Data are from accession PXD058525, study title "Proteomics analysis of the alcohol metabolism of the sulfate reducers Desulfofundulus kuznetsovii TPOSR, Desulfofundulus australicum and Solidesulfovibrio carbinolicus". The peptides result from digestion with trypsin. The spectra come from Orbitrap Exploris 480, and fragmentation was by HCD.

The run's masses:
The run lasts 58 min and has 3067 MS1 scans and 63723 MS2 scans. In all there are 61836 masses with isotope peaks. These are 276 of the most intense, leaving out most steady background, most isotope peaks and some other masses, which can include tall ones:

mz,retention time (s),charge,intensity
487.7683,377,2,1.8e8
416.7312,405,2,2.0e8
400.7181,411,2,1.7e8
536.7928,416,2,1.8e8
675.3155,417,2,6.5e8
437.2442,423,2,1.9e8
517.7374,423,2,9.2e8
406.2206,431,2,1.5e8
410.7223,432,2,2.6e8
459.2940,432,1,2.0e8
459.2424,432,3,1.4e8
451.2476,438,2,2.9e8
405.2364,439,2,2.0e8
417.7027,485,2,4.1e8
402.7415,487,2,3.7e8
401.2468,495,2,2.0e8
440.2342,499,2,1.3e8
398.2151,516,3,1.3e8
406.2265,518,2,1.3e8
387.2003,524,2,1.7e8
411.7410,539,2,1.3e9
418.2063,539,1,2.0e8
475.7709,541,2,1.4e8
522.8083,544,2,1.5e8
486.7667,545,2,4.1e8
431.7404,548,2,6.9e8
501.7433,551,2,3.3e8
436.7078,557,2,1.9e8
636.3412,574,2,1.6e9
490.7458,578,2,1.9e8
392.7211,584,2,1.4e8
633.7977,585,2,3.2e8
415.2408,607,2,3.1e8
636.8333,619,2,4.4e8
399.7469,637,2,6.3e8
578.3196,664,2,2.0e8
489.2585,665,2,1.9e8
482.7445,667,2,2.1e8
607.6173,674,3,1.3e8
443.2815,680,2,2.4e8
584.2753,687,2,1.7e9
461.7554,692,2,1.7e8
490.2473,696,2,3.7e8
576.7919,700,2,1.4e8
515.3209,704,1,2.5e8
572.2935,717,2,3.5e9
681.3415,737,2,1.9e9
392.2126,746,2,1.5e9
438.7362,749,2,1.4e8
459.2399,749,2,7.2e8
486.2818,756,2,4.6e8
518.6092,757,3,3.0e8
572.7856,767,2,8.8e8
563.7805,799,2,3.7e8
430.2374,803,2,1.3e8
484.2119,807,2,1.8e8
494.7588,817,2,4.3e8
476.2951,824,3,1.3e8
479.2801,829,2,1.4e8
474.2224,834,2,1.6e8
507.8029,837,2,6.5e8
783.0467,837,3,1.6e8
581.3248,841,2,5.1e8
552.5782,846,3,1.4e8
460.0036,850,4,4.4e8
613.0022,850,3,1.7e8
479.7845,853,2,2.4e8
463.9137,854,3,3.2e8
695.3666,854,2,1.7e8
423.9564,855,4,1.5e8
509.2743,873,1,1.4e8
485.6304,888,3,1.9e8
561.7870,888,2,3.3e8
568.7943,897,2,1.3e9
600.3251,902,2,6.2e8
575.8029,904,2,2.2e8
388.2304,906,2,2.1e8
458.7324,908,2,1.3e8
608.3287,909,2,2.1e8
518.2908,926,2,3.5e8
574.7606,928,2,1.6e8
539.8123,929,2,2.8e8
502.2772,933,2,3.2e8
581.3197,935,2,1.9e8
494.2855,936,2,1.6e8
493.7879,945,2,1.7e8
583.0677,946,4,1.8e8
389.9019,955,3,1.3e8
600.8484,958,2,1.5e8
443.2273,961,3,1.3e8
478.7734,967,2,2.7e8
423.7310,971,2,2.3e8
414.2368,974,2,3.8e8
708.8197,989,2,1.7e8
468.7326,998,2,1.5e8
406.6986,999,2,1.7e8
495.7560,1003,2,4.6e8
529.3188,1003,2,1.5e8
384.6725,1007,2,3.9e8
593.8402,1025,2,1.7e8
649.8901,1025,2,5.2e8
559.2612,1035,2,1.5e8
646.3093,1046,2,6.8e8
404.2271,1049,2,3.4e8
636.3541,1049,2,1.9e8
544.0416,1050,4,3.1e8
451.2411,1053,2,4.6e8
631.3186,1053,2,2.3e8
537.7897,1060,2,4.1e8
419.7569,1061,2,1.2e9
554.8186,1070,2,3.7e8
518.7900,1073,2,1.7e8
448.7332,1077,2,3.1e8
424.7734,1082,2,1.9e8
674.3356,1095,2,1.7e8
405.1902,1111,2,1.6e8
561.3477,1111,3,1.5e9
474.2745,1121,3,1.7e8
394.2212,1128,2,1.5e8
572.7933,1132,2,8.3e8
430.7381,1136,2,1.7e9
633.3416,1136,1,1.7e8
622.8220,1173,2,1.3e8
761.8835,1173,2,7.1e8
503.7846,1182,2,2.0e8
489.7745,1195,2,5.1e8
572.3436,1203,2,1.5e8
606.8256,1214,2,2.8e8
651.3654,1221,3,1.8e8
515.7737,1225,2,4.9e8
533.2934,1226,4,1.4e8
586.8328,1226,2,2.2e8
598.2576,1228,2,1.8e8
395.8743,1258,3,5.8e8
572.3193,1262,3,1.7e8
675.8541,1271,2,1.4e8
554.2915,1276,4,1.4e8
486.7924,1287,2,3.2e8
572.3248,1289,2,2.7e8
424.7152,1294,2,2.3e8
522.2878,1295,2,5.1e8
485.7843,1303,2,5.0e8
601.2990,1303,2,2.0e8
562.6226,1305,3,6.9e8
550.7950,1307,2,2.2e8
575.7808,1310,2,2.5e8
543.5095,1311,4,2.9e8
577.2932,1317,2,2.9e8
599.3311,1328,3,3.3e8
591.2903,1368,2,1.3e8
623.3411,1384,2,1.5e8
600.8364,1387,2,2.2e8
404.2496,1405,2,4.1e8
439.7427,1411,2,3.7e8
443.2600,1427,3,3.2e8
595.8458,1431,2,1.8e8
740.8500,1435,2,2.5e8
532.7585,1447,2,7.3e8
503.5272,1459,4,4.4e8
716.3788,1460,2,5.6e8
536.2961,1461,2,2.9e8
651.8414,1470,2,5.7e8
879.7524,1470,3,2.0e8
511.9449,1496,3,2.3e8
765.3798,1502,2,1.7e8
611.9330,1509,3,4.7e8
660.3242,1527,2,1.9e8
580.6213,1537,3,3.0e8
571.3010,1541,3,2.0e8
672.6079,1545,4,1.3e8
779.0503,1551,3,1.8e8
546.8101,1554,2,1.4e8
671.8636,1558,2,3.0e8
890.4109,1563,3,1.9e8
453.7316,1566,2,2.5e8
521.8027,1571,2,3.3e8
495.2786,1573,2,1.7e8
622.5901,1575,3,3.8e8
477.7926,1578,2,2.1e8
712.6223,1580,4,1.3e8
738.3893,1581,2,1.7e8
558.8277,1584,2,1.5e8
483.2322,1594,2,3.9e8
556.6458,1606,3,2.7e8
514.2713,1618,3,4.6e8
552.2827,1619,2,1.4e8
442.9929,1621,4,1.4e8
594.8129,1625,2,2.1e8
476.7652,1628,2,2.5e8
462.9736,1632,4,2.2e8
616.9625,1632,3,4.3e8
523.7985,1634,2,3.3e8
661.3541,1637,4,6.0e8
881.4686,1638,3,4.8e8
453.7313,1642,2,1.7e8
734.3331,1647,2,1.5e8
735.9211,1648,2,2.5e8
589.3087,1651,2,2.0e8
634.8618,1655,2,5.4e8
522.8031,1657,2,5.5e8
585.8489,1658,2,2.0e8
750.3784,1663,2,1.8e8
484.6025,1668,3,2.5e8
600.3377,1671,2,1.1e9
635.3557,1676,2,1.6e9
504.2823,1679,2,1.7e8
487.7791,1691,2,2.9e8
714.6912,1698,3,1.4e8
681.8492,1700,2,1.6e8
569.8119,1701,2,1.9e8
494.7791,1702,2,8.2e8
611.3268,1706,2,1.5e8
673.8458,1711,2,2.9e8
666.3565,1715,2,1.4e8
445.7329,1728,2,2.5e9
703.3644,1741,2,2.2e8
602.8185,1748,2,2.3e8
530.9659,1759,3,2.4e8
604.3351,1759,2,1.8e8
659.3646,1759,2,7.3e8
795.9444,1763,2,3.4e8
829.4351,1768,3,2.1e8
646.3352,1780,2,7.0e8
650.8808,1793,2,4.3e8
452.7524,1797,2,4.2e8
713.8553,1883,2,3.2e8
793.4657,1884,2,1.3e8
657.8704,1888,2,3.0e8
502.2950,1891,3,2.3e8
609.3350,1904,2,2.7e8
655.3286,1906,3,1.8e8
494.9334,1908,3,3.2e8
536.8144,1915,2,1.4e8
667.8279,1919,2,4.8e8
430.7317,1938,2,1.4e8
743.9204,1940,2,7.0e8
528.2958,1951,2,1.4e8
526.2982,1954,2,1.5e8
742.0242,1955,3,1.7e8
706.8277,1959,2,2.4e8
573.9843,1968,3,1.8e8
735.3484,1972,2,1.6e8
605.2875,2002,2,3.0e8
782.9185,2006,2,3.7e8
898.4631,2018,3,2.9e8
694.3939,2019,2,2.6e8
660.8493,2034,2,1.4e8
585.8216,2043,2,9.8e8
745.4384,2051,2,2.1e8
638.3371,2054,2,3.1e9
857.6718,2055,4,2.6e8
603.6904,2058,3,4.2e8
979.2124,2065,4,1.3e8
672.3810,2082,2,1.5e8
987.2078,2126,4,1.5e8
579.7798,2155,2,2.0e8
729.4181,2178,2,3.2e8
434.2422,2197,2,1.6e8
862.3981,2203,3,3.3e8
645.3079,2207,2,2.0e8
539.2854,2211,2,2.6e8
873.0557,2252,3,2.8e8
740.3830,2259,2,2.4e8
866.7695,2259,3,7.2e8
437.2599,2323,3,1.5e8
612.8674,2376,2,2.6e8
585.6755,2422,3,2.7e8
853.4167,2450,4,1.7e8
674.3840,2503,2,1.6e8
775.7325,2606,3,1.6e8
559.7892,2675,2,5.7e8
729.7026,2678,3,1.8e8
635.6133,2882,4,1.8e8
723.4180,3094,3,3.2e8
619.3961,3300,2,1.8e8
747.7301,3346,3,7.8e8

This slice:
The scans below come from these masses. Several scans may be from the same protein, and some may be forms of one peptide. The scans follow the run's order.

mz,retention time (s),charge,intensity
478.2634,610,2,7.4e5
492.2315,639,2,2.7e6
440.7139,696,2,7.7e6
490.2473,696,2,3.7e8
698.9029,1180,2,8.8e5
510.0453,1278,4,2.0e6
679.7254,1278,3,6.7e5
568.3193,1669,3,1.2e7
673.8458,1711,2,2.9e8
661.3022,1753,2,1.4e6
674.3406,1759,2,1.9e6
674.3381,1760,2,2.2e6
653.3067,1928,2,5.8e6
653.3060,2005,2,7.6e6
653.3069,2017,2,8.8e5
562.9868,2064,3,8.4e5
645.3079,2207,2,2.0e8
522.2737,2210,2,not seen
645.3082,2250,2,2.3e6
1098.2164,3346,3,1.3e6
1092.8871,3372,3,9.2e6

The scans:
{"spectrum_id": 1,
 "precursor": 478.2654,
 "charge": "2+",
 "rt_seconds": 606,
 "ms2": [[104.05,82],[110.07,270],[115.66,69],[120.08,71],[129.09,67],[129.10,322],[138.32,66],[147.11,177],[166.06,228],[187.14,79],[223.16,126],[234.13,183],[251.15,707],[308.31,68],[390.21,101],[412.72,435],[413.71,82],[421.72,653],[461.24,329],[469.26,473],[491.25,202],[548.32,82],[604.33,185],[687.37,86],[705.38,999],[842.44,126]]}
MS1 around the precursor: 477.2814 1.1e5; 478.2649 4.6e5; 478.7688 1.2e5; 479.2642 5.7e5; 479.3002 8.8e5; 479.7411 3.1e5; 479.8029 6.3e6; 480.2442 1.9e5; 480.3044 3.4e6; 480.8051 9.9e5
Top candidate: LHTLTAGDK
Estimated probability: 0.99
Next best: none
Source protein: Hydrogenase (C3Y92_00585, A0A4P6HHI9, Solidesulfovibrio carbinolicus)
Matched peaks: imm. H 110.07 | y1-H2O 129.10 | y1 147.11 | a2 223.16 | b2 251.15 | y4 390.21 | y8-H2O²⁺ 412.72 | y8²⁺ 421.72 | precursor-H2O²⁺ 469.26 | y5 491.25 | b5-H2O 548.32 | y6 604.33 | y7-H2O 687.37 | y7 705.38 | y8 842.44

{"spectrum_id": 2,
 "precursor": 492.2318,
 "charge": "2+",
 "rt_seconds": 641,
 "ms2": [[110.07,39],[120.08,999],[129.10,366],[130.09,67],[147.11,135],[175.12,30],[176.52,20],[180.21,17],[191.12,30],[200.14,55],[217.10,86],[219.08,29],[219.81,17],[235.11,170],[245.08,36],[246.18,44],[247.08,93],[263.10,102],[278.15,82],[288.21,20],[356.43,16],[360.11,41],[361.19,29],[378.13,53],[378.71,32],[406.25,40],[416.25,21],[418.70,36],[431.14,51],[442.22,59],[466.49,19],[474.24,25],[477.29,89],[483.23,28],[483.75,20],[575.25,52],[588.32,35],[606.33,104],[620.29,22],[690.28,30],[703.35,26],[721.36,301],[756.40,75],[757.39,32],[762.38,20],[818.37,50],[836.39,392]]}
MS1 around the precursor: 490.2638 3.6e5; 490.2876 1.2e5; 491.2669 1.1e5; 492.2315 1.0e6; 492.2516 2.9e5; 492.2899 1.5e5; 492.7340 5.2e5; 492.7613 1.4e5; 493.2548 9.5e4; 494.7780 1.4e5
Top candidate: FDDEAKMK
Estimated probability: 0.99
Next best: none
Source protein: Hydrogenase (C3Y92_00585, A0A4P6HHI9, Solidesulfovibrio carbinolicus)
Matched peaks: imm. F 120.08 | y1-H2O 129.10 | y1-NH3 130.09 | y1 147.11 | internal AK 200.14 | a2 235.11 | internal DE 245.08 | b2 263.10 | y2 278.15 | internal DDE 360.11 | y6²⁺ 361.19 | b3 378.13 | y3 406.25 | y7²⁺ 418.70 | internal DDEA 431.14 | y4 477.29 | precursor-H2O²⁺ 483.23 | y5-H2O 588.32 | y5 606.33 | y6-H2O 703.35 | y6 721.36 | y7-H2O 818.37 | y7 836.39

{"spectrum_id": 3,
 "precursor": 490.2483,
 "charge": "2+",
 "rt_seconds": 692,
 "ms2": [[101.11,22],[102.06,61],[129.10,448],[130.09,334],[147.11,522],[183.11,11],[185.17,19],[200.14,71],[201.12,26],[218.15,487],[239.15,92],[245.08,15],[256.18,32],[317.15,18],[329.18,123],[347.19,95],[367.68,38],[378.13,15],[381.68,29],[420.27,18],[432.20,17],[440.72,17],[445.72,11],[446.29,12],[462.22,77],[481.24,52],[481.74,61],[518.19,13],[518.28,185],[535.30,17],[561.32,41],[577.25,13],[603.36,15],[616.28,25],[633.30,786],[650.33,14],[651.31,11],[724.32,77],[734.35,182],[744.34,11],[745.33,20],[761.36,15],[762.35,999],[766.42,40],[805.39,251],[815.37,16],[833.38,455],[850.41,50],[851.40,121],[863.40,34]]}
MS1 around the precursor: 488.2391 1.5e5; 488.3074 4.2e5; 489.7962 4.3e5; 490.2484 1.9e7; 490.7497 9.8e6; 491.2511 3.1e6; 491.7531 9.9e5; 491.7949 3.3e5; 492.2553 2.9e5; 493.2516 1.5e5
Top candidate: VRFDDEAK
Estimated probability: 0.99
Next best: none
Source protein: Hydrogenase (C3Y92_00585, A0A4P6HHI9, Solidesulfovibrio carbinolicus)
Matched peaks: imm. K 101.11 | imm. E 102.06 | y1-H2O 129.10 | y1-NH3 130.09 | y1 147.11 | y2-H2O 200.14 | y2-NH3 201.12 | y2 218.15 | b2-NH3 239.15 | internal DE 245.08 | b2 256.18 | b5²⁺ 317.15 | y3-H2O 329.18 | y3 347.19 | internal FDD 378.13 | b6²⁺ 381.68 | y7-NH3²⁺ 432.20 | y7²⁺ 440.72 | y4 462.22 | precursor-H2O²⁺ 481.24 | precursor-NH3²⁺ 481.74 | b4 518.28 | y5 577.25 | b5-NH3 616.28 | b5 633.30 | y6 724.32 | a6 734.35 | b6-H2O 744.34 | b6-NH3 745.33 | b6 762.35 | a7 805.39 | b7-H2O 815.37 | b7 833.38 | y7-NH3 863.40

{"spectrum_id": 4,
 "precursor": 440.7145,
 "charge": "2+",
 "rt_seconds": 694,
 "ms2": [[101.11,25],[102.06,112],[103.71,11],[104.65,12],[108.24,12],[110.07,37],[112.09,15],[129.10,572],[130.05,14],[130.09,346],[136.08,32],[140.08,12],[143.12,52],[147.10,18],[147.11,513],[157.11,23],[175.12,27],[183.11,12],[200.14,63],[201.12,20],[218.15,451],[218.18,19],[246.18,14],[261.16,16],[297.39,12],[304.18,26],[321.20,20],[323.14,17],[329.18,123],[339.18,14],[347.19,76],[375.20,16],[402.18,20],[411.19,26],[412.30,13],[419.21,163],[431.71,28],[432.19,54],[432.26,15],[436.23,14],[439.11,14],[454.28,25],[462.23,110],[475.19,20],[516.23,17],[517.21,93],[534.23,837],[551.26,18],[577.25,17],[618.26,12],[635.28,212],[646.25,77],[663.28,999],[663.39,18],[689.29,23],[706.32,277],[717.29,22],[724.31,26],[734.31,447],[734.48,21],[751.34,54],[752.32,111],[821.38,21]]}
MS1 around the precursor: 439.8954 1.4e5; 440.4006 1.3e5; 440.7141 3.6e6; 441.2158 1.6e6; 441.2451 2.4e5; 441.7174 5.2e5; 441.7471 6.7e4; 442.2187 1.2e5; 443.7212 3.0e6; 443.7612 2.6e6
Compared with scan 3, this peptide measures about 99.07 Da lighter. The two peak together, so the shorter may have broken off the longer in the ion source. The peaks in common include that scan's y1, y2, y3 and y5. Moved by the same mass: that scan's b4 to 419.21 (b3 here), b5 to 534.23 (b4 here), b6 to 663.28 (b5 here), b7 to 734.31 (b6 here).
Top candidate: RFDDEAK
Estimated probability: 0.99
Next best: none
Source protein: Hydrogenase (C3Y92_00585, A0A4P6HHI9, Solidesulfovibrio carbinolicus)
Matched peaks: imm. K 101.11 | imm. E 102.06 | imm. R-NH3 112.09 | y1-H2O 129.10 | y1-NH3 130.09 | y1 147.11 | y2-H2O 200.14 | y2-NH3 201.12 | y2 218.15 | b2 304.18 | b5-H2O²⁺ 323.14 | y3-H2O 329.18 | y3 347.19 | b3-NH3 402.18 | b3 419.21 | precursor-H2O²⁺ 431.71 | b4-NH3 517.21 | b4 534.23 | y5 577.25 | a5 635.28 | b5-NH3 646.25 | b5 663.28 | a6 706.32 | b6-NH3 717.29 | b6 734.31

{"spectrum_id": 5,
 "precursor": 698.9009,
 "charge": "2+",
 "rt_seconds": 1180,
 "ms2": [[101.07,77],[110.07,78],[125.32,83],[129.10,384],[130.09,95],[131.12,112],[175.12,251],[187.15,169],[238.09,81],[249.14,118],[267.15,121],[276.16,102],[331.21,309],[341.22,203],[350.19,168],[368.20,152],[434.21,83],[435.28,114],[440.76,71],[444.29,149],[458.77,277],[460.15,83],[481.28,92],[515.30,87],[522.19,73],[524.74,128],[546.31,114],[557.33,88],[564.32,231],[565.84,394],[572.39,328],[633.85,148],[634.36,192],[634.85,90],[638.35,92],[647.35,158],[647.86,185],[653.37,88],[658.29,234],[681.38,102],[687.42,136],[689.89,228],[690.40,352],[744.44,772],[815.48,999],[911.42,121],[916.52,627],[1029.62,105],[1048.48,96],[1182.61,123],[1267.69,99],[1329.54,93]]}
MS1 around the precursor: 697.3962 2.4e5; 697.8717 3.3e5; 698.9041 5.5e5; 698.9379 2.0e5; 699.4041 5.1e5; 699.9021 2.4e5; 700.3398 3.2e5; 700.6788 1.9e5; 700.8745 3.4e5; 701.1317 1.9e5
Top candidate: unassigned

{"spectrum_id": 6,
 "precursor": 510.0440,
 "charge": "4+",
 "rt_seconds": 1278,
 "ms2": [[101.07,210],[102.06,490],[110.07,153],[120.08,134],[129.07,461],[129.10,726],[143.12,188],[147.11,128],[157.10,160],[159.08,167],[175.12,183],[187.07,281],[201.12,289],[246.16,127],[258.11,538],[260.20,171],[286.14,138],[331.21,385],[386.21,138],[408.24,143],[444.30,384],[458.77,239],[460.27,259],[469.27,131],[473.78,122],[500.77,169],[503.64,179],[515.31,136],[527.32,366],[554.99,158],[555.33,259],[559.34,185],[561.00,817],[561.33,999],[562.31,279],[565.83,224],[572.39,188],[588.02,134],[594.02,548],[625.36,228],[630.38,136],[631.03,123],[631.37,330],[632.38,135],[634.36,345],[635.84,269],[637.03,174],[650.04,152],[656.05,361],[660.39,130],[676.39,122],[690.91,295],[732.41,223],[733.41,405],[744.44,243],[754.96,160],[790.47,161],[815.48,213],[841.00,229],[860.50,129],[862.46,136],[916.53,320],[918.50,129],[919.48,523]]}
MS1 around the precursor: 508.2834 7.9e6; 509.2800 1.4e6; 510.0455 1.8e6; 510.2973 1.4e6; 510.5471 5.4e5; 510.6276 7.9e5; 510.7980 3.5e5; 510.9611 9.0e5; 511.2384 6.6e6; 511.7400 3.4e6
Top candidate: AGEVTAKLHTLTAGDKIGVR
Estimated probability: 0.99
Next best: none
Source protein: Hydrogenase (C3Y92_00585, A0A4P6HHI9, Solidesulfovibrio carbinolicus)
Matched peaks: a2 101.07 | imm. E 102.06 | imm. H 110.07 | b2 129.07 | internal GV-CO 129.10 | internal GV 157.10 | internal GE-CO 159.08 | y1 175.12 | internal GE 187.07 | internal VT 201.12 | b3 258.11 | internal GEV 286.14 | y3 331.21 | y8²⁺ 408.24 | y4 444.30 | y9²⁺ 458.77 | y14³⁺ 503.64 | y10²⁺ 515.31 | y15³⁺ 527.32 | y16³⁺ 561.00 | y16³⁺+i 561.33 | y11²⁺ 565.83 | y5 572.39 | y17³⁺ 594.02 | y12-H2O²⁺ 625.36 | y12²⁺ 634.36 | y18³⁺ 637.03 | y19³⁺ 656.05 | y13²⁺ 690.91 | y7 744.44 | y14²⁺ 754.96 | y15²⁺ 790.47 | y8 815.48 | y16²⁺ 841.00 | y9 916.53

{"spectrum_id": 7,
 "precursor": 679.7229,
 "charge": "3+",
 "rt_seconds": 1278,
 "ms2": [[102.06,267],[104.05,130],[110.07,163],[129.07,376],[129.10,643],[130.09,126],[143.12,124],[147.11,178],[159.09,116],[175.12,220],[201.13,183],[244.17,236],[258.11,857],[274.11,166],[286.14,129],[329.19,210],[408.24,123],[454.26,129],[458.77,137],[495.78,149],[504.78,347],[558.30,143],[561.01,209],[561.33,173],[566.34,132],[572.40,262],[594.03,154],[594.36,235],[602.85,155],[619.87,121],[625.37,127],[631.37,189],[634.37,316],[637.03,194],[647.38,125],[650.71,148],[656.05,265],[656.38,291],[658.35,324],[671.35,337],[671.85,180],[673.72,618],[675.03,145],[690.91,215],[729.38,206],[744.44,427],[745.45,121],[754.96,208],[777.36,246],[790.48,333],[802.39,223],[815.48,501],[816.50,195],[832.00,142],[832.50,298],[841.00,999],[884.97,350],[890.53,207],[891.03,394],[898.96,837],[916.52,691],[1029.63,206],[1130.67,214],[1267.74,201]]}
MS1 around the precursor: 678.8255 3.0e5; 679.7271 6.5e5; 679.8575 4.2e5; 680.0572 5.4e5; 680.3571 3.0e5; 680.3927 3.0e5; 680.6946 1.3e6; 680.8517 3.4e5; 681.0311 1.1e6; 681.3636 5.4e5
Same neutral mass as scan 6, in a different charge state and at about the same time. Shared peaks include scan 6's y9, y9²⁺, y12²⁺, y13²⁺, y14²⁺, y15²⁺, y16²⁺ and y17³⁺.
Top candidate: AGEVTAKLHTLTAGDKIGVR
Estimated probability: 0.99
Next best: none
Source protein: Hydrogenase (C3Y92_00585, A0A4P6HHI9, Solidesulfovibrio carbinolicus)
Matched peaks: imm. E 102.06 | imm. H 110.07 | b2 129.07 | y1 175.12 | internal VT 201.13 | b3 258.11 | internal GEV 286.14 | b7²⁺ 329.19 | y8²⁺ 408.24 | b9²⁺ 454.26 | y9²⁺ 458.77 | b10-H2O²⁺ 495.78 | b10²⁺ 504.78 | b11²⁺ 561.33 | y5 572.40 | y17³⁺ 594.03 | y17³⁺+i 594.36 | b12-H2O²⁺ 602.85 | y12-H2O²⁺ 625.37 | y12²⁺ 634.37 | b13²⁺ 647.38 | precursor-H2O³⁺ 673.72 | y13²⁺ 690.91 | y7 744.44 | y14²⁺ 754.96 | y15²⁺ 790.48 | y8 815.48 | y16-H2O²⁺ 832.00 | y16²⁺ 841.00 | y17²⁺ 890.53 | y17²⁺+i 891.03 | y9 916.52 | y10 1029.63 | y11 1130.67 | y12 1267.74

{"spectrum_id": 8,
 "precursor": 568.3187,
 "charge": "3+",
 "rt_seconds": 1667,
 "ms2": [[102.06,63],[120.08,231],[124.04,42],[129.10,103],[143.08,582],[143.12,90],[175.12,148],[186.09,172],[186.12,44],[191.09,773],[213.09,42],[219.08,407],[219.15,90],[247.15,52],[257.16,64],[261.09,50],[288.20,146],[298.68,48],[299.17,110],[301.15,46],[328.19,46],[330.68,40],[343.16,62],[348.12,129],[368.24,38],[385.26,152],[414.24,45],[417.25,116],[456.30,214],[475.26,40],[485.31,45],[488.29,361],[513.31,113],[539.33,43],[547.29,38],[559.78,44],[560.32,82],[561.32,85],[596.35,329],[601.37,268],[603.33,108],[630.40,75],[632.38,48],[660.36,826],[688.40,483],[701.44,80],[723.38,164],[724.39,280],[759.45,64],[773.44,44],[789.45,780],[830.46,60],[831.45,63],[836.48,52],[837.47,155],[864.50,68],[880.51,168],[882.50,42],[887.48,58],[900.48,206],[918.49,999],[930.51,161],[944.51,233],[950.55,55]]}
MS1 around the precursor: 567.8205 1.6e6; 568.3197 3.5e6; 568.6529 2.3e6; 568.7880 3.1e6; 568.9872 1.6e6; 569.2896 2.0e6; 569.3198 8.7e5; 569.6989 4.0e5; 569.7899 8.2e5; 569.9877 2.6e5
Top candidate: GKDIVFVGGGIGM(ox)APLR
Estimated probability: 0.99
Next best: none
Source protein: Hydrogenase (C3Y92_00585, A0A4P6HHI9, Solidesulfovibrio carbinolicus)
Matched peaks: imm. F 120.08 | y1 175.12 | b2 186.12 | y2 288.20 | y6-CH4SO²⁺ 298.68 | b3 301.15 | internal DIV 328.19 | y6²⁺ 330.68 | y3 385.26 | b4 414.24 | y4 456.30 | internal DIVF 475.26 | a5 485.31 | b5 513.31 | y5-CH4SO 539.33 | y6-CH4SO 596.35 | y5 603.33 | y6 660.36 | b7 759.45 | y7 773.44 | y8 830.46 | y10-CH4SO 880.51 | y9 887.48 | b10 930.51 | y10 944.51
Likely interfering peptide: SMETSLAELR, 2+, precursor 568.79. Ions: b2 219.08 | b3 348.12 | y3 417.25 | y4 488.29 | y5 601.37 | y6 688.40 | y7 789.45 | y8 918.49

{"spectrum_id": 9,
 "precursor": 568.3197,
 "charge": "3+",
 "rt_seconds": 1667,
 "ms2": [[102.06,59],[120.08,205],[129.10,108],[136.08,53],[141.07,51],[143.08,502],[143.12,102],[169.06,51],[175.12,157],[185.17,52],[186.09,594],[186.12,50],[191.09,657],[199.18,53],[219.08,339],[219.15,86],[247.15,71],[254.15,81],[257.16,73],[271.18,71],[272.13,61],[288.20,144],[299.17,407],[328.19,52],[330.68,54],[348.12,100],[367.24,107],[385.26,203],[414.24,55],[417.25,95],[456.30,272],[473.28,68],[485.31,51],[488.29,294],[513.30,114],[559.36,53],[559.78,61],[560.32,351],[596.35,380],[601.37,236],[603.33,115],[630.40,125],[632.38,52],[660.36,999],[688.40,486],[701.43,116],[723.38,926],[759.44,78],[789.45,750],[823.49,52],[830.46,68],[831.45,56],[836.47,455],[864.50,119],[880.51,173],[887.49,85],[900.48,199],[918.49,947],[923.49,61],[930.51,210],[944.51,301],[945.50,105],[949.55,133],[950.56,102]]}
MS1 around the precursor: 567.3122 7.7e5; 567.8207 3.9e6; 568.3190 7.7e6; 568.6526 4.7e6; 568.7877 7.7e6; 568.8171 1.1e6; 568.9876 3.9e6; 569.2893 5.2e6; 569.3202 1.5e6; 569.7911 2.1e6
The same precursor as scan 8 and at about the same time. The peaks in common include scan 8's y3, y4, y5, y6, y6²⁺, y8, y9 and y10.
Top candidate: GKDIVFVGGGIGM(ox)APLR
Estimated probability: 0.99
Next best: none
Source protein: Hydrogenase (C3Y92_00585, A0A4P6HHI9, Solidesulfovibrio carbinolicus)
Matched peaks: imm. F 120.08 | y1 175.12 | b2 186.12 | y2-NH3 271.18 | y2 288.20 | internal DIV 328.19 | y6²⁺ 330.68 | y3 385.26 | b4 414.24 | y4 456.30 | a5 485.31 | b5 513.30 | y6-CH4SO 596.35 | y5 603.33 | y6 660.36 | b7 759.44 | y9-CH4SO 823.49 | y8 830.46 | y10-CH4SO 880.51 | y9 887.49 | b10 930.51 | y10 944.51
Likely interfering peptide: SMETSLAELR, 2+, precursor 568.79. Ions: b2 219.08 | b3 348.12 | y3 417.25 | y4 488.29 | y5 601.37 | y6 688.40 | y7 789.45 | y8 918.49

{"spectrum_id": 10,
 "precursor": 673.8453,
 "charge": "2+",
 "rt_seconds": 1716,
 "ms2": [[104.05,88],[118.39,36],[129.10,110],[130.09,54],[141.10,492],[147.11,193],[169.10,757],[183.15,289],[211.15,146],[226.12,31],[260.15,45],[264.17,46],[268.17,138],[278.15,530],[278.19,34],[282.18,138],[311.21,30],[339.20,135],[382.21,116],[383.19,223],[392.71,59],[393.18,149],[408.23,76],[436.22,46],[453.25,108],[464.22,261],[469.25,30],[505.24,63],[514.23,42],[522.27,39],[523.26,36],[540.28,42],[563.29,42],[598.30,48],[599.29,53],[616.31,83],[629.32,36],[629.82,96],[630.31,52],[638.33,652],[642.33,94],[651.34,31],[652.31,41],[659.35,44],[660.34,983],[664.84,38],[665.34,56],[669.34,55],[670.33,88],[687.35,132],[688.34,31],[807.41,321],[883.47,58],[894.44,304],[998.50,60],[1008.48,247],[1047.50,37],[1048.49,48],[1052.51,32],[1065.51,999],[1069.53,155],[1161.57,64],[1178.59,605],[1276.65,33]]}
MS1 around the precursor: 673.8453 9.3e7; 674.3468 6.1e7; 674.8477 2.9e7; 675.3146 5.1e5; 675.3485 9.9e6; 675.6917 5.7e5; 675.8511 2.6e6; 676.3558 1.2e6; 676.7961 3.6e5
Top candidate: APLGNSFPVADMK
Estimated probability: 0.99
Next best: none
Source protein: Hydrogenase (C3Y92_00585, A0A4P6HHI9, Solidesulfovibrio carbinolicus)
Matched peaks: imm. M 104.05 | y1-H2O 129.10 | y1-NH3 130.09 | a2 141.10 | y1 147.11 | b2 169.10 | internal PL-CO 183.15 | internal PL 211.15 | y2-H2O 260.15 | b3-H2O 264.17 | internal PLG 268.17 | y2 278.15 | b3 282.18 | a4 311.21 | b4 339.20 | internal PLGN 382.21 | internal PVAD 383.19 | y3 393.18 | b5-NH3 436.22 | b5 453.25 | y4 464.22 | internal PLGNS 469.25 | internal PVADM 514.23 | b6-H2O 522.27 | b6-NH3 523.26 | b6 540.28 | y5 563.29 | internal PLGNSF 616.31 | y12-H2O²⁺ 629.32 | y12-NH3²⁺ 629.82 | y12²⁺ 638.33 | y6-H2O 642.33 | a7 659.35 | y6 660.34 | precursor-H2O²⁺ 664.84 | precursor-NH3²⁺ 665.34 | b7-H2O 669.34 | b7-NH3 670.33 | b7 687.35 | y7 807.41 | b9 883.47 | y8 894.44 | y9 1008.48 | y10-H2O 1047.50 | y10-NH3 1048.49 | b11-NH3 1052.51 | y10 1065.51 | b11 1069.53 | y11-NH3 1161.57 | y11 1178.59

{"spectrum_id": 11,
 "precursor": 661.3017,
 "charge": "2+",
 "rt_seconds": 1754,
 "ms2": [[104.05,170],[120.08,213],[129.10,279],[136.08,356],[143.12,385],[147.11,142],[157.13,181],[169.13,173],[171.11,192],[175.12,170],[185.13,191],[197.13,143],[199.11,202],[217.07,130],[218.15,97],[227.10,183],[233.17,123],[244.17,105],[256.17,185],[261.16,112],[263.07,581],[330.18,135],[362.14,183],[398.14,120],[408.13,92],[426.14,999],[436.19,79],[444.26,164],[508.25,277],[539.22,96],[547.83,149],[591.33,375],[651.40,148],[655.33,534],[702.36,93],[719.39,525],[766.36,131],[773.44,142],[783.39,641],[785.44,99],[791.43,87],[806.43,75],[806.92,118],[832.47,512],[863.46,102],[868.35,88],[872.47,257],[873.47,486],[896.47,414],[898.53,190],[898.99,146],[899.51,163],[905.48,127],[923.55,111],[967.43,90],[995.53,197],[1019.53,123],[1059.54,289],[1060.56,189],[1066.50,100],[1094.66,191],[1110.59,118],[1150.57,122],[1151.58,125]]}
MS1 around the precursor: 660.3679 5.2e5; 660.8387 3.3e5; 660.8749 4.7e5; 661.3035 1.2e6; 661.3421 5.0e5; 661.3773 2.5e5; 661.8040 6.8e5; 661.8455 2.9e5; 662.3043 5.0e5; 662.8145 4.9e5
Top candidate: M(ox)DYLQFSVM(ox)R
Estimated probability: 0.99
Next best: none
Source protein: Hydrogenase (C3Y92_00585, A0A4P6HHI9, Solidesulfovibrio carbinolicus)
Matched peaks: imm. M 104.05 | imm. F 120.08 | imm. Y 136.08 | y1 175.12 | b2 263.07 | b3-CH4SO 362.14 | a3 398.14 | b3-H2O 408.13 | b3 426.14 | y4-CH4SO 444.26 | y4 508.25 | b4 539.22 | y5-CH4SO 591.33 | y5 655.33 | y6-CH4SO 719.39 | y6-NH3 766.36 | y6 783.39 | y7-CH4SO 832.47 | y7 896.47 | y8-CH4SO 995.53 | y8 1059.54

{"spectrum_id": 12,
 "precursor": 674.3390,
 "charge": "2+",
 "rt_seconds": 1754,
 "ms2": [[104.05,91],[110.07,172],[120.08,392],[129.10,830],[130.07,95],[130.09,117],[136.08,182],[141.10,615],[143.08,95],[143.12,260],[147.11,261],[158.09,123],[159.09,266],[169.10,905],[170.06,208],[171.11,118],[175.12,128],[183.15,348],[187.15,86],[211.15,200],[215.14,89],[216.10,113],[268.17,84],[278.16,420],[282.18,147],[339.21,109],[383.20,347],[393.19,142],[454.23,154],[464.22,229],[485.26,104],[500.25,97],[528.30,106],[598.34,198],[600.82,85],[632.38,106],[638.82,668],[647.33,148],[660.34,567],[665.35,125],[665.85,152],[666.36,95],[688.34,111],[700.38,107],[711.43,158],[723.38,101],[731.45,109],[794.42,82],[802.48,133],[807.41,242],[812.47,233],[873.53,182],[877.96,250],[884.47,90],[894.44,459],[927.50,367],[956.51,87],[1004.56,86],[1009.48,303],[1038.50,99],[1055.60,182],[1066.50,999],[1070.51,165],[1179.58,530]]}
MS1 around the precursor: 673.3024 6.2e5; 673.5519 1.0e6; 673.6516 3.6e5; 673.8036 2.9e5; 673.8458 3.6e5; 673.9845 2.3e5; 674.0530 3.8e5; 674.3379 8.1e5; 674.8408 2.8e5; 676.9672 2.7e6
Against scan 10, the neutral mass is about 0.99 Da heavier. Shared peaks include that scan's b4, y1, y2, y3, y4, y6, y7 and y8. Moved by the same mass: scan 10's b5 to 454.23, b7 to 688.34, b9 to 884.47, b11 to 1070.51, y9 to 1009.48.
Top candidate: APLGN(deam)SFPVADMK
Estimated probability: 0.99
Next best: none
Source protein: Hydrogenase (C3Y92_00585, A0A4P6HHI9, Solidesulfovibrio carbinolicus)
Matched peaks: imm. M 104.05 | imm. F 120.08 | y1-H2O 129.10 | y1-NH3 130.09 | a2 141.10 | internal LG-CO 143.12 | y1 147.11 | b2 169.10 | internal LG 171.11 | internal PL-CO 183.15 | internal PL 211.15 | internal PLG 268.17 | y2 278.16 | b3 282.18 | b4 339.21 | internal PLGN(deam) 383.20 | y3 393.19 | b5 454.23 | y4 464.22 | y12²⁺ 638.82 | y6 660.34 | b7 688.34 | y7 807.41 | b9 884.47 | y8 894.44 | y9 1009.48 | y10 1066.50 | b11 1070.51 | y11 1179.58

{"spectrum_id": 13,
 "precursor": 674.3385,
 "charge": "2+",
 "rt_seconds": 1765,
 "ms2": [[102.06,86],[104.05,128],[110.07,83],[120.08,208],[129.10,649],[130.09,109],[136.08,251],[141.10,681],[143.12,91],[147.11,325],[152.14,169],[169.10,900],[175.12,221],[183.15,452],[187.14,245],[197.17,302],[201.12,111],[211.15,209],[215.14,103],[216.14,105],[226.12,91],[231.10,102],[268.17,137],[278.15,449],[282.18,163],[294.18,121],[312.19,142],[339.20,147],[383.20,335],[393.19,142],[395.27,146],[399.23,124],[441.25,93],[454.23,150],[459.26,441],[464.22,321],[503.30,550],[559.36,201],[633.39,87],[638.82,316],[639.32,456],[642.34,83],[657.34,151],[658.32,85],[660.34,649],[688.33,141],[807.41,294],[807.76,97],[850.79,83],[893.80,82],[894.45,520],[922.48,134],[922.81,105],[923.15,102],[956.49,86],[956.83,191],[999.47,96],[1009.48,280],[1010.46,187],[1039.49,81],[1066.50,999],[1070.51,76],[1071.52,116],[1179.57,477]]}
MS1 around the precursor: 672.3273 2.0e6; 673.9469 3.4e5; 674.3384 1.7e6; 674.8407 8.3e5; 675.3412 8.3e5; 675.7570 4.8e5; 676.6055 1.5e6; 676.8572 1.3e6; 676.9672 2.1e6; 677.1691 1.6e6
Same precursor as scan 12 and at about the same time. Recurring here: that scan's y4, y6, y7, y8, y9, y10, y11 and y12²⁺.
Top candidate: APLGN(deam)SFPVADMK
Estimated probability: 0.99
Next best: none
Source protein: Hydrogenase (C3Y92_00585, A0A4P6HHI9, Solidesulfovibrio carbinolicus)
Matched peaks: imm. M 104.05 | imm. F 120.08 | y1-H2O 129.10 | y1-NH3 130.09 | a2 141.10 | y1 147.11 | b2 169.10 | internal PL-CO 183.15 | internal PL 211.15 | internal PLG 268.17 | y2 278.15 | b3 282.18 | b4 339.20 | internal PLGN(deam) 383.20 | y3 393.19 | b5 454.23 | y4 464.22 | y12²⁺ 638.82 | y12²⁺+i 639.32 | y6-H2O 642.34 | y6 660.34 | b7 688.33 | y7 807.41 | y8 894.45 | y9 1009.48 | y10 1066.50 | b11 1070.51 | y11 1179.57

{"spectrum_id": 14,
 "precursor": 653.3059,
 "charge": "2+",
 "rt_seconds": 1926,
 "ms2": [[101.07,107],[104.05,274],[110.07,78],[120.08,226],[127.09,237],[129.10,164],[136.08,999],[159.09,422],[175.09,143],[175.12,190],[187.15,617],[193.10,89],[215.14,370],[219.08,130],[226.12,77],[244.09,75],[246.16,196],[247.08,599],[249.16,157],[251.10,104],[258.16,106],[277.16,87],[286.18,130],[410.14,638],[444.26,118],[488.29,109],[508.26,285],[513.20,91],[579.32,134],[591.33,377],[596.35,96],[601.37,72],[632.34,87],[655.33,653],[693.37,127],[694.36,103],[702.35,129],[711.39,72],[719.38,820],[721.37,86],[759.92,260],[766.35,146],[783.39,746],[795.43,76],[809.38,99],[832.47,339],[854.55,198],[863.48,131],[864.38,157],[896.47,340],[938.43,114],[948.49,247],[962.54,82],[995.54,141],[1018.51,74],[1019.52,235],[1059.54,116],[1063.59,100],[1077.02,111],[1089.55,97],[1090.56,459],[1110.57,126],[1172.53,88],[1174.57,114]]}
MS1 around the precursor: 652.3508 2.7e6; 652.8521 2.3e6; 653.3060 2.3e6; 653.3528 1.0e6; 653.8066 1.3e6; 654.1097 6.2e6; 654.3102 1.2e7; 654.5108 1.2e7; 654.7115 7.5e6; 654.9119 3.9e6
Compared with scan 11, this peptide measures about 15.99 Da lighter. The peaks in common include scan 11's y1, y4, y5, y6, y7 and y8. Moved by the same mass: scan 11's b2 to 247.08, b3 to 410.14.
Top candidate: MDYLQFSVM(ox)R
Estimated probability: 0.99
Next best: none
Source protein: Hydrogenase (C3Y92_00585, A0A4P6HHI9, Solidesulfovibrio carbinolicus)
Matched peaks: imm. Q 101.07 | imm. M 104.05 | imm. F 120.08 | imm. Y 136.08 | y1 175.12 | a2 219.08 | b2 247.08 | b3 410.14 | y4-CH4SO 444.26 | y4 508.26 | y5-CH4SO 591.33 | y5 655.33 | y6-CH4SO 719.38 | y6 783.39 | y7-CH4SO 832.47 | y7 896.47 | y8-CH4SO 995.54 | y8 1059.54 | y9-CH4SO 1110.57 | y9 1174.57
Likely interfering peptide: AMWVNPWNDPSIKPHSYAAYEDDFREK, 5+, precursor 654.11. Ions: y4 579.32 | y6 809.38 | y7 938.43 | y9 1172.53

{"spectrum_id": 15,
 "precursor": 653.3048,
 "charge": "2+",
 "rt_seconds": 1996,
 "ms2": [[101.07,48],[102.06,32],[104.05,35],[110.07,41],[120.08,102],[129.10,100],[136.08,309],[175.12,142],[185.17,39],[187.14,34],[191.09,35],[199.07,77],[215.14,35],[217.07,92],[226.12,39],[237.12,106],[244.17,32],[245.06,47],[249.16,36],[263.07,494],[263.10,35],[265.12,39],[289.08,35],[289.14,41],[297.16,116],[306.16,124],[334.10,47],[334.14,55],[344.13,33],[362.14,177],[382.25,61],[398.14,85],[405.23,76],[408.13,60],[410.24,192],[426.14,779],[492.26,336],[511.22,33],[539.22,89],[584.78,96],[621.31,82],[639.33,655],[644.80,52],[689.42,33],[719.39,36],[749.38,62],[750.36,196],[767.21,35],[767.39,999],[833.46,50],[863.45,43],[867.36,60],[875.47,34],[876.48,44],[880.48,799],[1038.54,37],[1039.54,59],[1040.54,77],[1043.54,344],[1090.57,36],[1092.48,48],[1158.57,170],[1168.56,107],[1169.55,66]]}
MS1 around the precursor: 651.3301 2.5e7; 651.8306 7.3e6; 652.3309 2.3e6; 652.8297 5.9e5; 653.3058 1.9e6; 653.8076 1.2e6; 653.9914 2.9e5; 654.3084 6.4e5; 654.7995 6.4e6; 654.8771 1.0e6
Relative to scan 11, this peptide measures about 15.99 Da lighter. Shared peaks include scan 11's b2, b3, b4 and y1. Moved by the same mass: scan 11's y4 to 492.26, y5 to 639.33, y6 to 767.39, y7 to 880.48, y8 to 1043.54.
Top candidate: M(ox)DYLQFSVMR
Estimated probability: 0.99
Next best: none
Source protein: Hydrogenase (C3Y92_00585, A0A4P6HHI9, Solidesulfovibrio carbinolicus)
Matched peaks: imm. Q 101.07 | imm. M 104.05 | imm. F 120.08 | imm. Y 136.08 | y1 175.12 | b2-CH4SO 199.07 | b2-H2O 245.06 | b2 263.07 | y2-NH3 289.14 | y2 306.16 | b3-CH4SO 362.14 | a3 398.14 | y3 405.23 | b3-H2O 408.13 | b3 426.14 | y4 492.26 | a4 511.22 | b4 539.22 | y5 639.33 | y6-H2O 749.38 | y6-NH3 750.36 | y6 767.39 | y7-NH3 863.45 | y7 880.48 | y8 1043.54 | y9 1158.57

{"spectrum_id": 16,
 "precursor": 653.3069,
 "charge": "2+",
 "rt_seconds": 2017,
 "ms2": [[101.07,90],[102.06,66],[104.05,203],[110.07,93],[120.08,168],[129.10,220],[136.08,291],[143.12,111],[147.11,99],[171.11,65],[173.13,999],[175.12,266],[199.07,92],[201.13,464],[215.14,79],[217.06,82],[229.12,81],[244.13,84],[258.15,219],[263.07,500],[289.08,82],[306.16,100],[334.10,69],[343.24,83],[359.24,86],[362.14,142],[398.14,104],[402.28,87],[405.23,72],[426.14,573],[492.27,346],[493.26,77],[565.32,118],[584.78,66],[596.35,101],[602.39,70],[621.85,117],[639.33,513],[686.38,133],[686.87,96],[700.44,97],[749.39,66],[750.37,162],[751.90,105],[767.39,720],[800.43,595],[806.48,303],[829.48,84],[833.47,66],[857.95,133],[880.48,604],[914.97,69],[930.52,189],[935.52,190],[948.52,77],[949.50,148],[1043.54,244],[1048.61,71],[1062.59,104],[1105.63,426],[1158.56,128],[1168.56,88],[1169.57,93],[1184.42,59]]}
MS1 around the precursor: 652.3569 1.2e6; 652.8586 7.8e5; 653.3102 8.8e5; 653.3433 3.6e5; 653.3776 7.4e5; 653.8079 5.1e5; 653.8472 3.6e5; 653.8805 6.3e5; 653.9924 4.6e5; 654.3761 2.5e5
The same precursor as scan 15 and at about the same time. Recurring here: that scan's y2, y3, y4, y5, y6, y7, y8 and y9.
Top candidate: M(ox)DYLQFSVMR
Estimated probability: 0.99
Next best: none
Source protein: Hydrogenase (C3Y92_00585, A0A4P6HHI9, Solidesulfovibrio carbinolicus)
Matched peaks: imm. Q 101.07 | imm. M 104.05 | imm. F 120.08 | imm. Y 136.08 | y1 175.12 | b2-CH4SO 199.07 | b2 263.07 | y2 306.16 | b3-CH4SO 362.14 | a3 398.14 | y3 405.23 | b3 426.14 | y4 492.27 | y5 639.33 | y6-H2O 749.39 | y6-NH3 750.37 | y6 767.39 | y7 880.48 | y8 1043.54 | y9 1158.56

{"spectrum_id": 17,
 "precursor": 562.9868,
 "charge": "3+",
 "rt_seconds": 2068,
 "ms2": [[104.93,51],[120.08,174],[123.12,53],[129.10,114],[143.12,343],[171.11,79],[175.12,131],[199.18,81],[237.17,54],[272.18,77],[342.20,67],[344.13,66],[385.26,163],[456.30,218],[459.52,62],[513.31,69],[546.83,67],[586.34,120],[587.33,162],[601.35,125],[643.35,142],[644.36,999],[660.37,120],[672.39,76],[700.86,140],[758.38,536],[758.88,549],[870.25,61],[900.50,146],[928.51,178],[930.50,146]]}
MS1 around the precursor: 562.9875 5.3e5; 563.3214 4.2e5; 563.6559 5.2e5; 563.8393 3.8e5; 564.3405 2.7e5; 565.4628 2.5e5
Compared with scan 8, this peptide measures about 16.00 Da lighter. Recurring here: scan 8's b5, y1, y3 and y4. Moved by the same mass: scan 8's y5 to 587.33, y6 to 644.36, y10 to 928.51.
Top candidate: GKDIVFVGGGIGMAPLR
Estimated probability: 0.99
Next best: none
Source protein: Hydrogenase (C3Y92_00585, A0A4P6HHI9, Solidesulfovibrio carbinolicus)
Matched peaks: imm. F 120.08 | internal GI-CO 143.12 | internal GI 171.11 | y1 175.12 | y3 385.26 | y4 456.30 | b5 513.31 | y5 587.33 | b6-NH3 643.35 | y6 644.36 | b6 660.37 | y10 928.51
Likely interfering peptide: LLDLAPVMVR, 2+, precursor 563.84. Ions: b3 342.20 | y5 601.35 | y6 672.39 | y8 900.50

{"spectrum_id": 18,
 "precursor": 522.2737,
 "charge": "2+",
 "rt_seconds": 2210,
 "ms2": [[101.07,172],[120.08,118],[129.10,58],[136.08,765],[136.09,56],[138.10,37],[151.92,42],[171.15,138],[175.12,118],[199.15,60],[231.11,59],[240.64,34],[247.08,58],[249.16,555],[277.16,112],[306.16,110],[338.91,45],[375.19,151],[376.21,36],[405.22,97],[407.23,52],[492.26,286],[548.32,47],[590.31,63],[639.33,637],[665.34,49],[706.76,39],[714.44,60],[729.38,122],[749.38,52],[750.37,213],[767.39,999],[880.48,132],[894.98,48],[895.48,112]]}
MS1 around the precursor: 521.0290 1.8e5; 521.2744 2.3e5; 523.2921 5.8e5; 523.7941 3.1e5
Against scan 15, the neutral mass is about 262.06 Da lighter. Shared peaks include scan 15's y1, y2, y3, y4, y5, y6 and y7. Moved by the same mass: scan 15's b4 to 277.16 (b2 here).
Top candidate: YLQFSVMR
Estimated probability: 0.99
Next best: none
Source protein: Hydrogenase (C3Y92_00585, A0A4P6HHI9, Solidesulfovibrio carbinolicus)
Matched peaks: imm. Q 101.07 | imm. F 120.08 | imm. Y 136.08 | y1 175.12 | a2 249.16 | b2 277.16 | y2 306.16 | y6-H2O²⁺ 375.19 | y3 405.22 | y4 492.26 | y5 639.33 | y6-H2O 749.38 | y6-NH3 750.37 | y6 767.39 | y7 880.48

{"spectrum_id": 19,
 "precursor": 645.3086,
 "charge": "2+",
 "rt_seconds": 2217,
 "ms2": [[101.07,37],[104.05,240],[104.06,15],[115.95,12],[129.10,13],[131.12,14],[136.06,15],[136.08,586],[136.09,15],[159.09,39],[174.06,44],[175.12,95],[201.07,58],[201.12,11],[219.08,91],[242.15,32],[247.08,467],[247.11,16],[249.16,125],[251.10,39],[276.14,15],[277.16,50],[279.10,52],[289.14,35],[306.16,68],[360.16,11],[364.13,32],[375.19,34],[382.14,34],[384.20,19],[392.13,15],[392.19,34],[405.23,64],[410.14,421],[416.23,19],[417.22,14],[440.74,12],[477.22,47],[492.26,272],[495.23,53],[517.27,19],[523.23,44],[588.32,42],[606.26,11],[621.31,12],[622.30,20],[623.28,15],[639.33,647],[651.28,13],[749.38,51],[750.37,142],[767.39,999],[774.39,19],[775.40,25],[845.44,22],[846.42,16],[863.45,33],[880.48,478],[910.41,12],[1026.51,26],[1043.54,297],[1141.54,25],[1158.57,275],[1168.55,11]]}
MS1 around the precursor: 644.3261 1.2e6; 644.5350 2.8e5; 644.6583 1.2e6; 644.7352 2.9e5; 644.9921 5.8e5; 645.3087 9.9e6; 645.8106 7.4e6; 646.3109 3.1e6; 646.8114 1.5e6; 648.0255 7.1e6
Compared with scan 15, this peptide measures about 15.99 Da lighter. Recurring here: that scan's y2, y3, y4, y5, y6, y7, y8 and y9. Moved by the same mass: scan 15's b2 to 247.08, b3 to 410.14, b4 to 523.23.
Top candidate: MDYLQFSVMR
Estimated probability: 0.99
Next best: none
Source protein: Hydrogenase (C3Y92_00585, A0A4P6HHI9, Solidesulfovibrio carbinolicus)
Matched peaks: imm. Q 101.07 | imm. M 104.05 | imm. Y 136.08 | y1 175.12 | a2 219.08 | internal LQ 242.15 | b2 247.08 | internal YL-CO 249.16 | internal DY-CO 251.10 | internal QF 276.14 | internal YL 277.16 | internal DY 279.10 | y2-NH3 289.14 | y2 306.16 | y6-H2O²⁺ 375.19 | a3 382.14 | y6²⁺ 384.20 | b3-H2O 392.13 | internal DYL 392.19 | y3 405.23 | b3 410.14 | y7²⁺ 440.74 | y4 492.26 | a4 495.23 | b4 523.23 | y5-NH3 622.30 | y5 639.33 | b5 651.28 | y6-H2O 749.38 | y6-NH3 750.37 | y6 767.39 | y7-NH3 863.45 | y7 880.48 | y8-NH3 1026.51 | y8 1043.54 | y9-NH3 1141.54 | y9 1158.57

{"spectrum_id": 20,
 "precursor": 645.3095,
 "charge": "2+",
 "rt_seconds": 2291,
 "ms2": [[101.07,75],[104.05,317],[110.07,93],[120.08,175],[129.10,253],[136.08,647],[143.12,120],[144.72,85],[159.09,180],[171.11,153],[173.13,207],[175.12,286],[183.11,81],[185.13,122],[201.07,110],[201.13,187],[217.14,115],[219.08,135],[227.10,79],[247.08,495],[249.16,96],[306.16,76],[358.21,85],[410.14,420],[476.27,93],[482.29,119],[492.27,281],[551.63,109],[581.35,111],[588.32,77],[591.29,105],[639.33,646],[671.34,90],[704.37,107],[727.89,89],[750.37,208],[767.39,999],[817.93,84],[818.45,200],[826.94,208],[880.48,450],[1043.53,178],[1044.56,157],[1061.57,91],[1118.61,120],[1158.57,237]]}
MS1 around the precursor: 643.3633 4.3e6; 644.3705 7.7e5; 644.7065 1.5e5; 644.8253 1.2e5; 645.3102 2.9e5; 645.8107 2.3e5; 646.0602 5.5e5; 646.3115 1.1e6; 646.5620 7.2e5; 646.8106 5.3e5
The same precursor as scan 19. Recurring here: that scan's y1, y2, y4, y5, y6, y7, y8 and y9.
Top candidate: MDYLQFSVMR
Estimated probability: 0.99
Next best: none
Source protein: Hydrogenase (C3Y92_00585, A0A4P6HHI9, Solidesulfovibrio carbinolicus)
Matched peaks: imm. Q 101.07 | imm. M 104.05 | imm. F 120.08 | imm. Y 136.08 | y1 175.12 | a2 219.08 | b2 247.08 | y2 306.16 | b3 410.14 | y4 492.27 | y5 639.33 | y6-NH3 750.37 | y6 767.39 | y7 880.48 | y8 1043.53 | y9 1158.57

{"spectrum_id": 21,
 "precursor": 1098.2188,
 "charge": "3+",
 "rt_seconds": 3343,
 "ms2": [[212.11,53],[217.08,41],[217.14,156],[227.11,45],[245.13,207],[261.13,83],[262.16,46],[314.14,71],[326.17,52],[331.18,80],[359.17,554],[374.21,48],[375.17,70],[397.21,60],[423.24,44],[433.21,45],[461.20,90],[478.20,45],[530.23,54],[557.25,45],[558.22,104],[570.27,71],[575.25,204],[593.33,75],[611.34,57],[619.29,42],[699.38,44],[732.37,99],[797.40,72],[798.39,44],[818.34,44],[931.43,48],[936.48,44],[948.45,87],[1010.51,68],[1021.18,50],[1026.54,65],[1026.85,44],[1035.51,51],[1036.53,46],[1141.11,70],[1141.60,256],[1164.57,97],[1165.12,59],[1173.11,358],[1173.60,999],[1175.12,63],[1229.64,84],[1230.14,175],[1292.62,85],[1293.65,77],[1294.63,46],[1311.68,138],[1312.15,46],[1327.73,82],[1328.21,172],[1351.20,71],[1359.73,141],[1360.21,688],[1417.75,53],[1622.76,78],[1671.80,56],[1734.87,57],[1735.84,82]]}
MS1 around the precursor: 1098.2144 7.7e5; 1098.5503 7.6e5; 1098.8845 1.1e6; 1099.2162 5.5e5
Top candidate: TDPFNPYLPEVATILETVQETHNIM(ox)TFR
Estimated probability: 0.90
Next best: none
Source protein: Hydrogenase (C3Y92_00585, A0A4P6HHI9, Solidesulfovibrio carbinolicus)
Matched peaks: b2 217.08 | internal PEV 326.17 | internal PFN 359.17 | internal PYL 374.21 | internal NPY 375.17 | internal PEVA 397.21 | y3 423.24 | a4 433.21 | b4 461.20 | b5-H2O 557.25 | b5-NH3 558.22 | y4 570.27 | b5 575.25 | internal PEVATI 611.34 | internal PFNPY 619.29 | internal PYLPEV 699.38 | internal PFNPYL 732.37 | y6 797.40 | b7-NH3 818.34 | b8-NH3 931.43 | b8 948.45 | y17²⁺ 1010.51 | y8 1035.51 | y20-CH4SO²⁺ 1141.11 | y20-NH3²⁺ 1164.57 | y20²⁺ 1173.11 | y21²⁺ 1229.64 | y21²⁺+i 1230.14 | y10 1292.62 | y23-NH3²⁺ 1351.20 | y14 1734.87

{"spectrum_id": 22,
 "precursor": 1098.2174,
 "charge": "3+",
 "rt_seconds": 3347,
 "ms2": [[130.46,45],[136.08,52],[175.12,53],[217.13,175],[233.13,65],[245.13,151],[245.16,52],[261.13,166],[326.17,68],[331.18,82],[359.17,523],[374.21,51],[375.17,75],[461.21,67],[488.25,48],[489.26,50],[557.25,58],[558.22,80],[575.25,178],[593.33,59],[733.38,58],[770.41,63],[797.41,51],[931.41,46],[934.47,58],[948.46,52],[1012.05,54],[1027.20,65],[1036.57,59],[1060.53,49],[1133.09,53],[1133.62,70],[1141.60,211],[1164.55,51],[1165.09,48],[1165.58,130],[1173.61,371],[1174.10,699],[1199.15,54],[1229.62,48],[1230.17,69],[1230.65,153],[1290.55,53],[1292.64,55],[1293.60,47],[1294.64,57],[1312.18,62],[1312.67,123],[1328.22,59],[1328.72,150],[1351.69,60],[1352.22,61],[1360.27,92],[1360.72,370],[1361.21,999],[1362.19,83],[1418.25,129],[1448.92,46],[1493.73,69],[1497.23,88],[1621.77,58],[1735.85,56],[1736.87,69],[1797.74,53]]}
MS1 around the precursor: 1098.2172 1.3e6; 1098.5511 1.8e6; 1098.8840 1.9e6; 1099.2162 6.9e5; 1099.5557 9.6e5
The same precursor as scan 21 and at about the same time. The peaks in common include scan 21's b4, b5, b8, y6, y10 and y21²⁺.
Top candidate: TDPFNPYLPEVATILETVQETHNIM(ox)TFR
Estimated probability: 0.90
Next best: none
Source protein: Hydrogenase (C3Y92_00585, A0A4P6HHI9, Solidesulfovibrio carbinolicus)
Matched peaks: imm. Y 136.08 | y1 175.12 | b4 461.21 | b5-H2O 557.25 | b5-NH3 558.22 | b5 575.25 | y6 797.41 | b8-NH3 931.41 | y7 934.47 | b8 948.46 | y9 1164.55 | y21²⁺ 1229.62 | y10 1292.64 | b24²⁺ 1362.19 | y13 1621.77

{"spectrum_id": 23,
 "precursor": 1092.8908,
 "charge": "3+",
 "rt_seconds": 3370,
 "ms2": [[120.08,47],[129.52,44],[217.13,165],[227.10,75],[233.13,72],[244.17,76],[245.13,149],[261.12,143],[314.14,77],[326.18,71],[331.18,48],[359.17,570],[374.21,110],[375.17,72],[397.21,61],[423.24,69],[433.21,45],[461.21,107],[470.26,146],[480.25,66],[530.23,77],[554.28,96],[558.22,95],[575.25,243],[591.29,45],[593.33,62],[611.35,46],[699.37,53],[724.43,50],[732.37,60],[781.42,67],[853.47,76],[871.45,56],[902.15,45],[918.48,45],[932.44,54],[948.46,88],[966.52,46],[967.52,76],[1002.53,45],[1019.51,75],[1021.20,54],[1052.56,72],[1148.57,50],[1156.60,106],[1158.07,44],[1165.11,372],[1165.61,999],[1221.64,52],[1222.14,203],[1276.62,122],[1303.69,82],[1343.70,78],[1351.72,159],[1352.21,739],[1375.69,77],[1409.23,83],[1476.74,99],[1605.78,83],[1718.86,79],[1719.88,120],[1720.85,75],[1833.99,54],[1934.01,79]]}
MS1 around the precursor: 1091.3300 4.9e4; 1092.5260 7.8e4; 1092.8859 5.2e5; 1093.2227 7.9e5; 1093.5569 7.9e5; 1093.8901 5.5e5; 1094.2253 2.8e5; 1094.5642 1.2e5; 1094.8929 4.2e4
Relative to scan 22, this peptide measures about 15.98 Da lighter. The peaks in common include scan 22's b4, b5 and b8. Shifted by that mass, divided by the ion's charge: that scan's y6 to 781.42, y7 to 918.48, y9 to 1148.57, y13 to 1605.78, y21²⁺ to 1221.64.
Top candidate: TDPFNPYLPEVATILETVQETHNIMTFR
Estimated probability: 0.99
Next best: none
Source protein: Hydrogenase (C3Y92_00585, A0A4P6HHI9, Solidesulfovibrio carbinolicus)
Matched peaks: imm. F 120.08 | b3 314.14 | internal PEV 326.18 | internal PFN 359.17 | internal PYL 374.21 | internal NPY 375.17 | internal PEVA 397.21 | y3 423.24 | a4 433.21 | b4 461.21 | y4 554.28 | b5-NH3 558.22 | b5 575.25 | internal PEVATI 611.35 | internal PYLPEV 699.37 | y6 781.42 | y7 918.48 | b8 948.46 | y17²⁺ 1002.53 | y8 1019.51 | y9 1148.57 | y20-NH3²⁺ 1156.60 | y20²⁺ 1165.11 | y20²⁺+i 1165.61 | y21²⁺ 1221.64 | y10 1276.62 | y23²⁺ 1351.72 | y11 1375.69 | y12 1476.74 | y13 1605.78 | y14 1718.86 | y14+i 1719.88

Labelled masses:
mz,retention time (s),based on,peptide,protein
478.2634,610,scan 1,LHTLTAGDK,Hydrogenase (A0A4P6HHI9)
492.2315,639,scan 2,FDDEAKMK,Hydrogenase (A0A4P6HHI9)
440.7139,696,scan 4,RFDDEAK,Hydrogenase (A0A4P6HHI9)
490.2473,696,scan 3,VRFDDEAK,Hydrogenase (A0A4P6HHI9)
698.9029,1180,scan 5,unknown,-
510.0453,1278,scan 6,AGEVTAKLHTLTAGDKIGVR,Hydrogenase (A0A4P6HHI9)
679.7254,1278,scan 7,AGEVTAKLHTLTAGDKIGVR,Hydrogenase (A0A4P6HHI9)
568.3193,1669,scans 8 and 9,GKDIVFVGGGIGM(ox)APLR,Hydrogenase (A0A4P6HHI9)
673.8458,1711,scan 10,APLGNSFPVADMK,Hydrogenase (A0A4P6HHI9)
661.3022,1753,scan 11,M(ox)DYLQFSVM(ox)R,Hydrogenase (A0A4P6HHI9)
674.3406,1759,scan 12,APLGN(deam)SFPVADMK,Hydrogenase (A0A4P6HHI9)
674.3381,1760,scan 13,APLGN(deam)SFPVADMK,Hydrogenase (A0A4P6HHI9)
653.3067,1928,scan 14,MDYLQFSVM(ox)R,Hydrogenase (A0A4P6HHI9)
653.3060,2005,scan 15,M(ox)DYLQFSVMR,Hydrogenase (A0A4P6HHI9)
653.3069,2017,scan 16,M(ox)DYLQFSVMR,Hydrogenase (A0A4P6HHI9)
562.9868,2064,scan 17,GKDIVFVGGGIGMAPLR,Hydrogenase (A0A4P6HHI9)
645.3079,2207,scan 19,MDYLQFSVMR,Hydrogenase (A0A4P6HHI9)
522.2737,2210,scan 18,YLQFSVMR,Hydrogenase (A0A4P6HHI9)
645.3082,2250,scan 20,MDYLQFSVMR,Hydrogenase (A0A4P6HHI9)
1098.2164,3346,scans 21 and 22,TDPFNPYLPEVATILETVQETHNIM(ox)TFR,Hydrogenase (A0A4P6HHI9)
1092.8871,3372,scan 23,TDPFNPYLPEVATILETVQETHNIMTFR,Hydrogenase (A0A4P6HHI9)

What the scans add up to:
- Scans 1, 2, 3, 4, 6, 7, 8, 9, 10, 11, 12, 13, 14, 15, 16, 17, 18, 19, 20, 21, 22 and 23: 10 peptides of Hydrogenase (C3Y92_00585, A0A4P6HHI9, Solidesulfovibrio carbinolicus). These scans cover residues 2-39 and 70-129 of its 278 residues.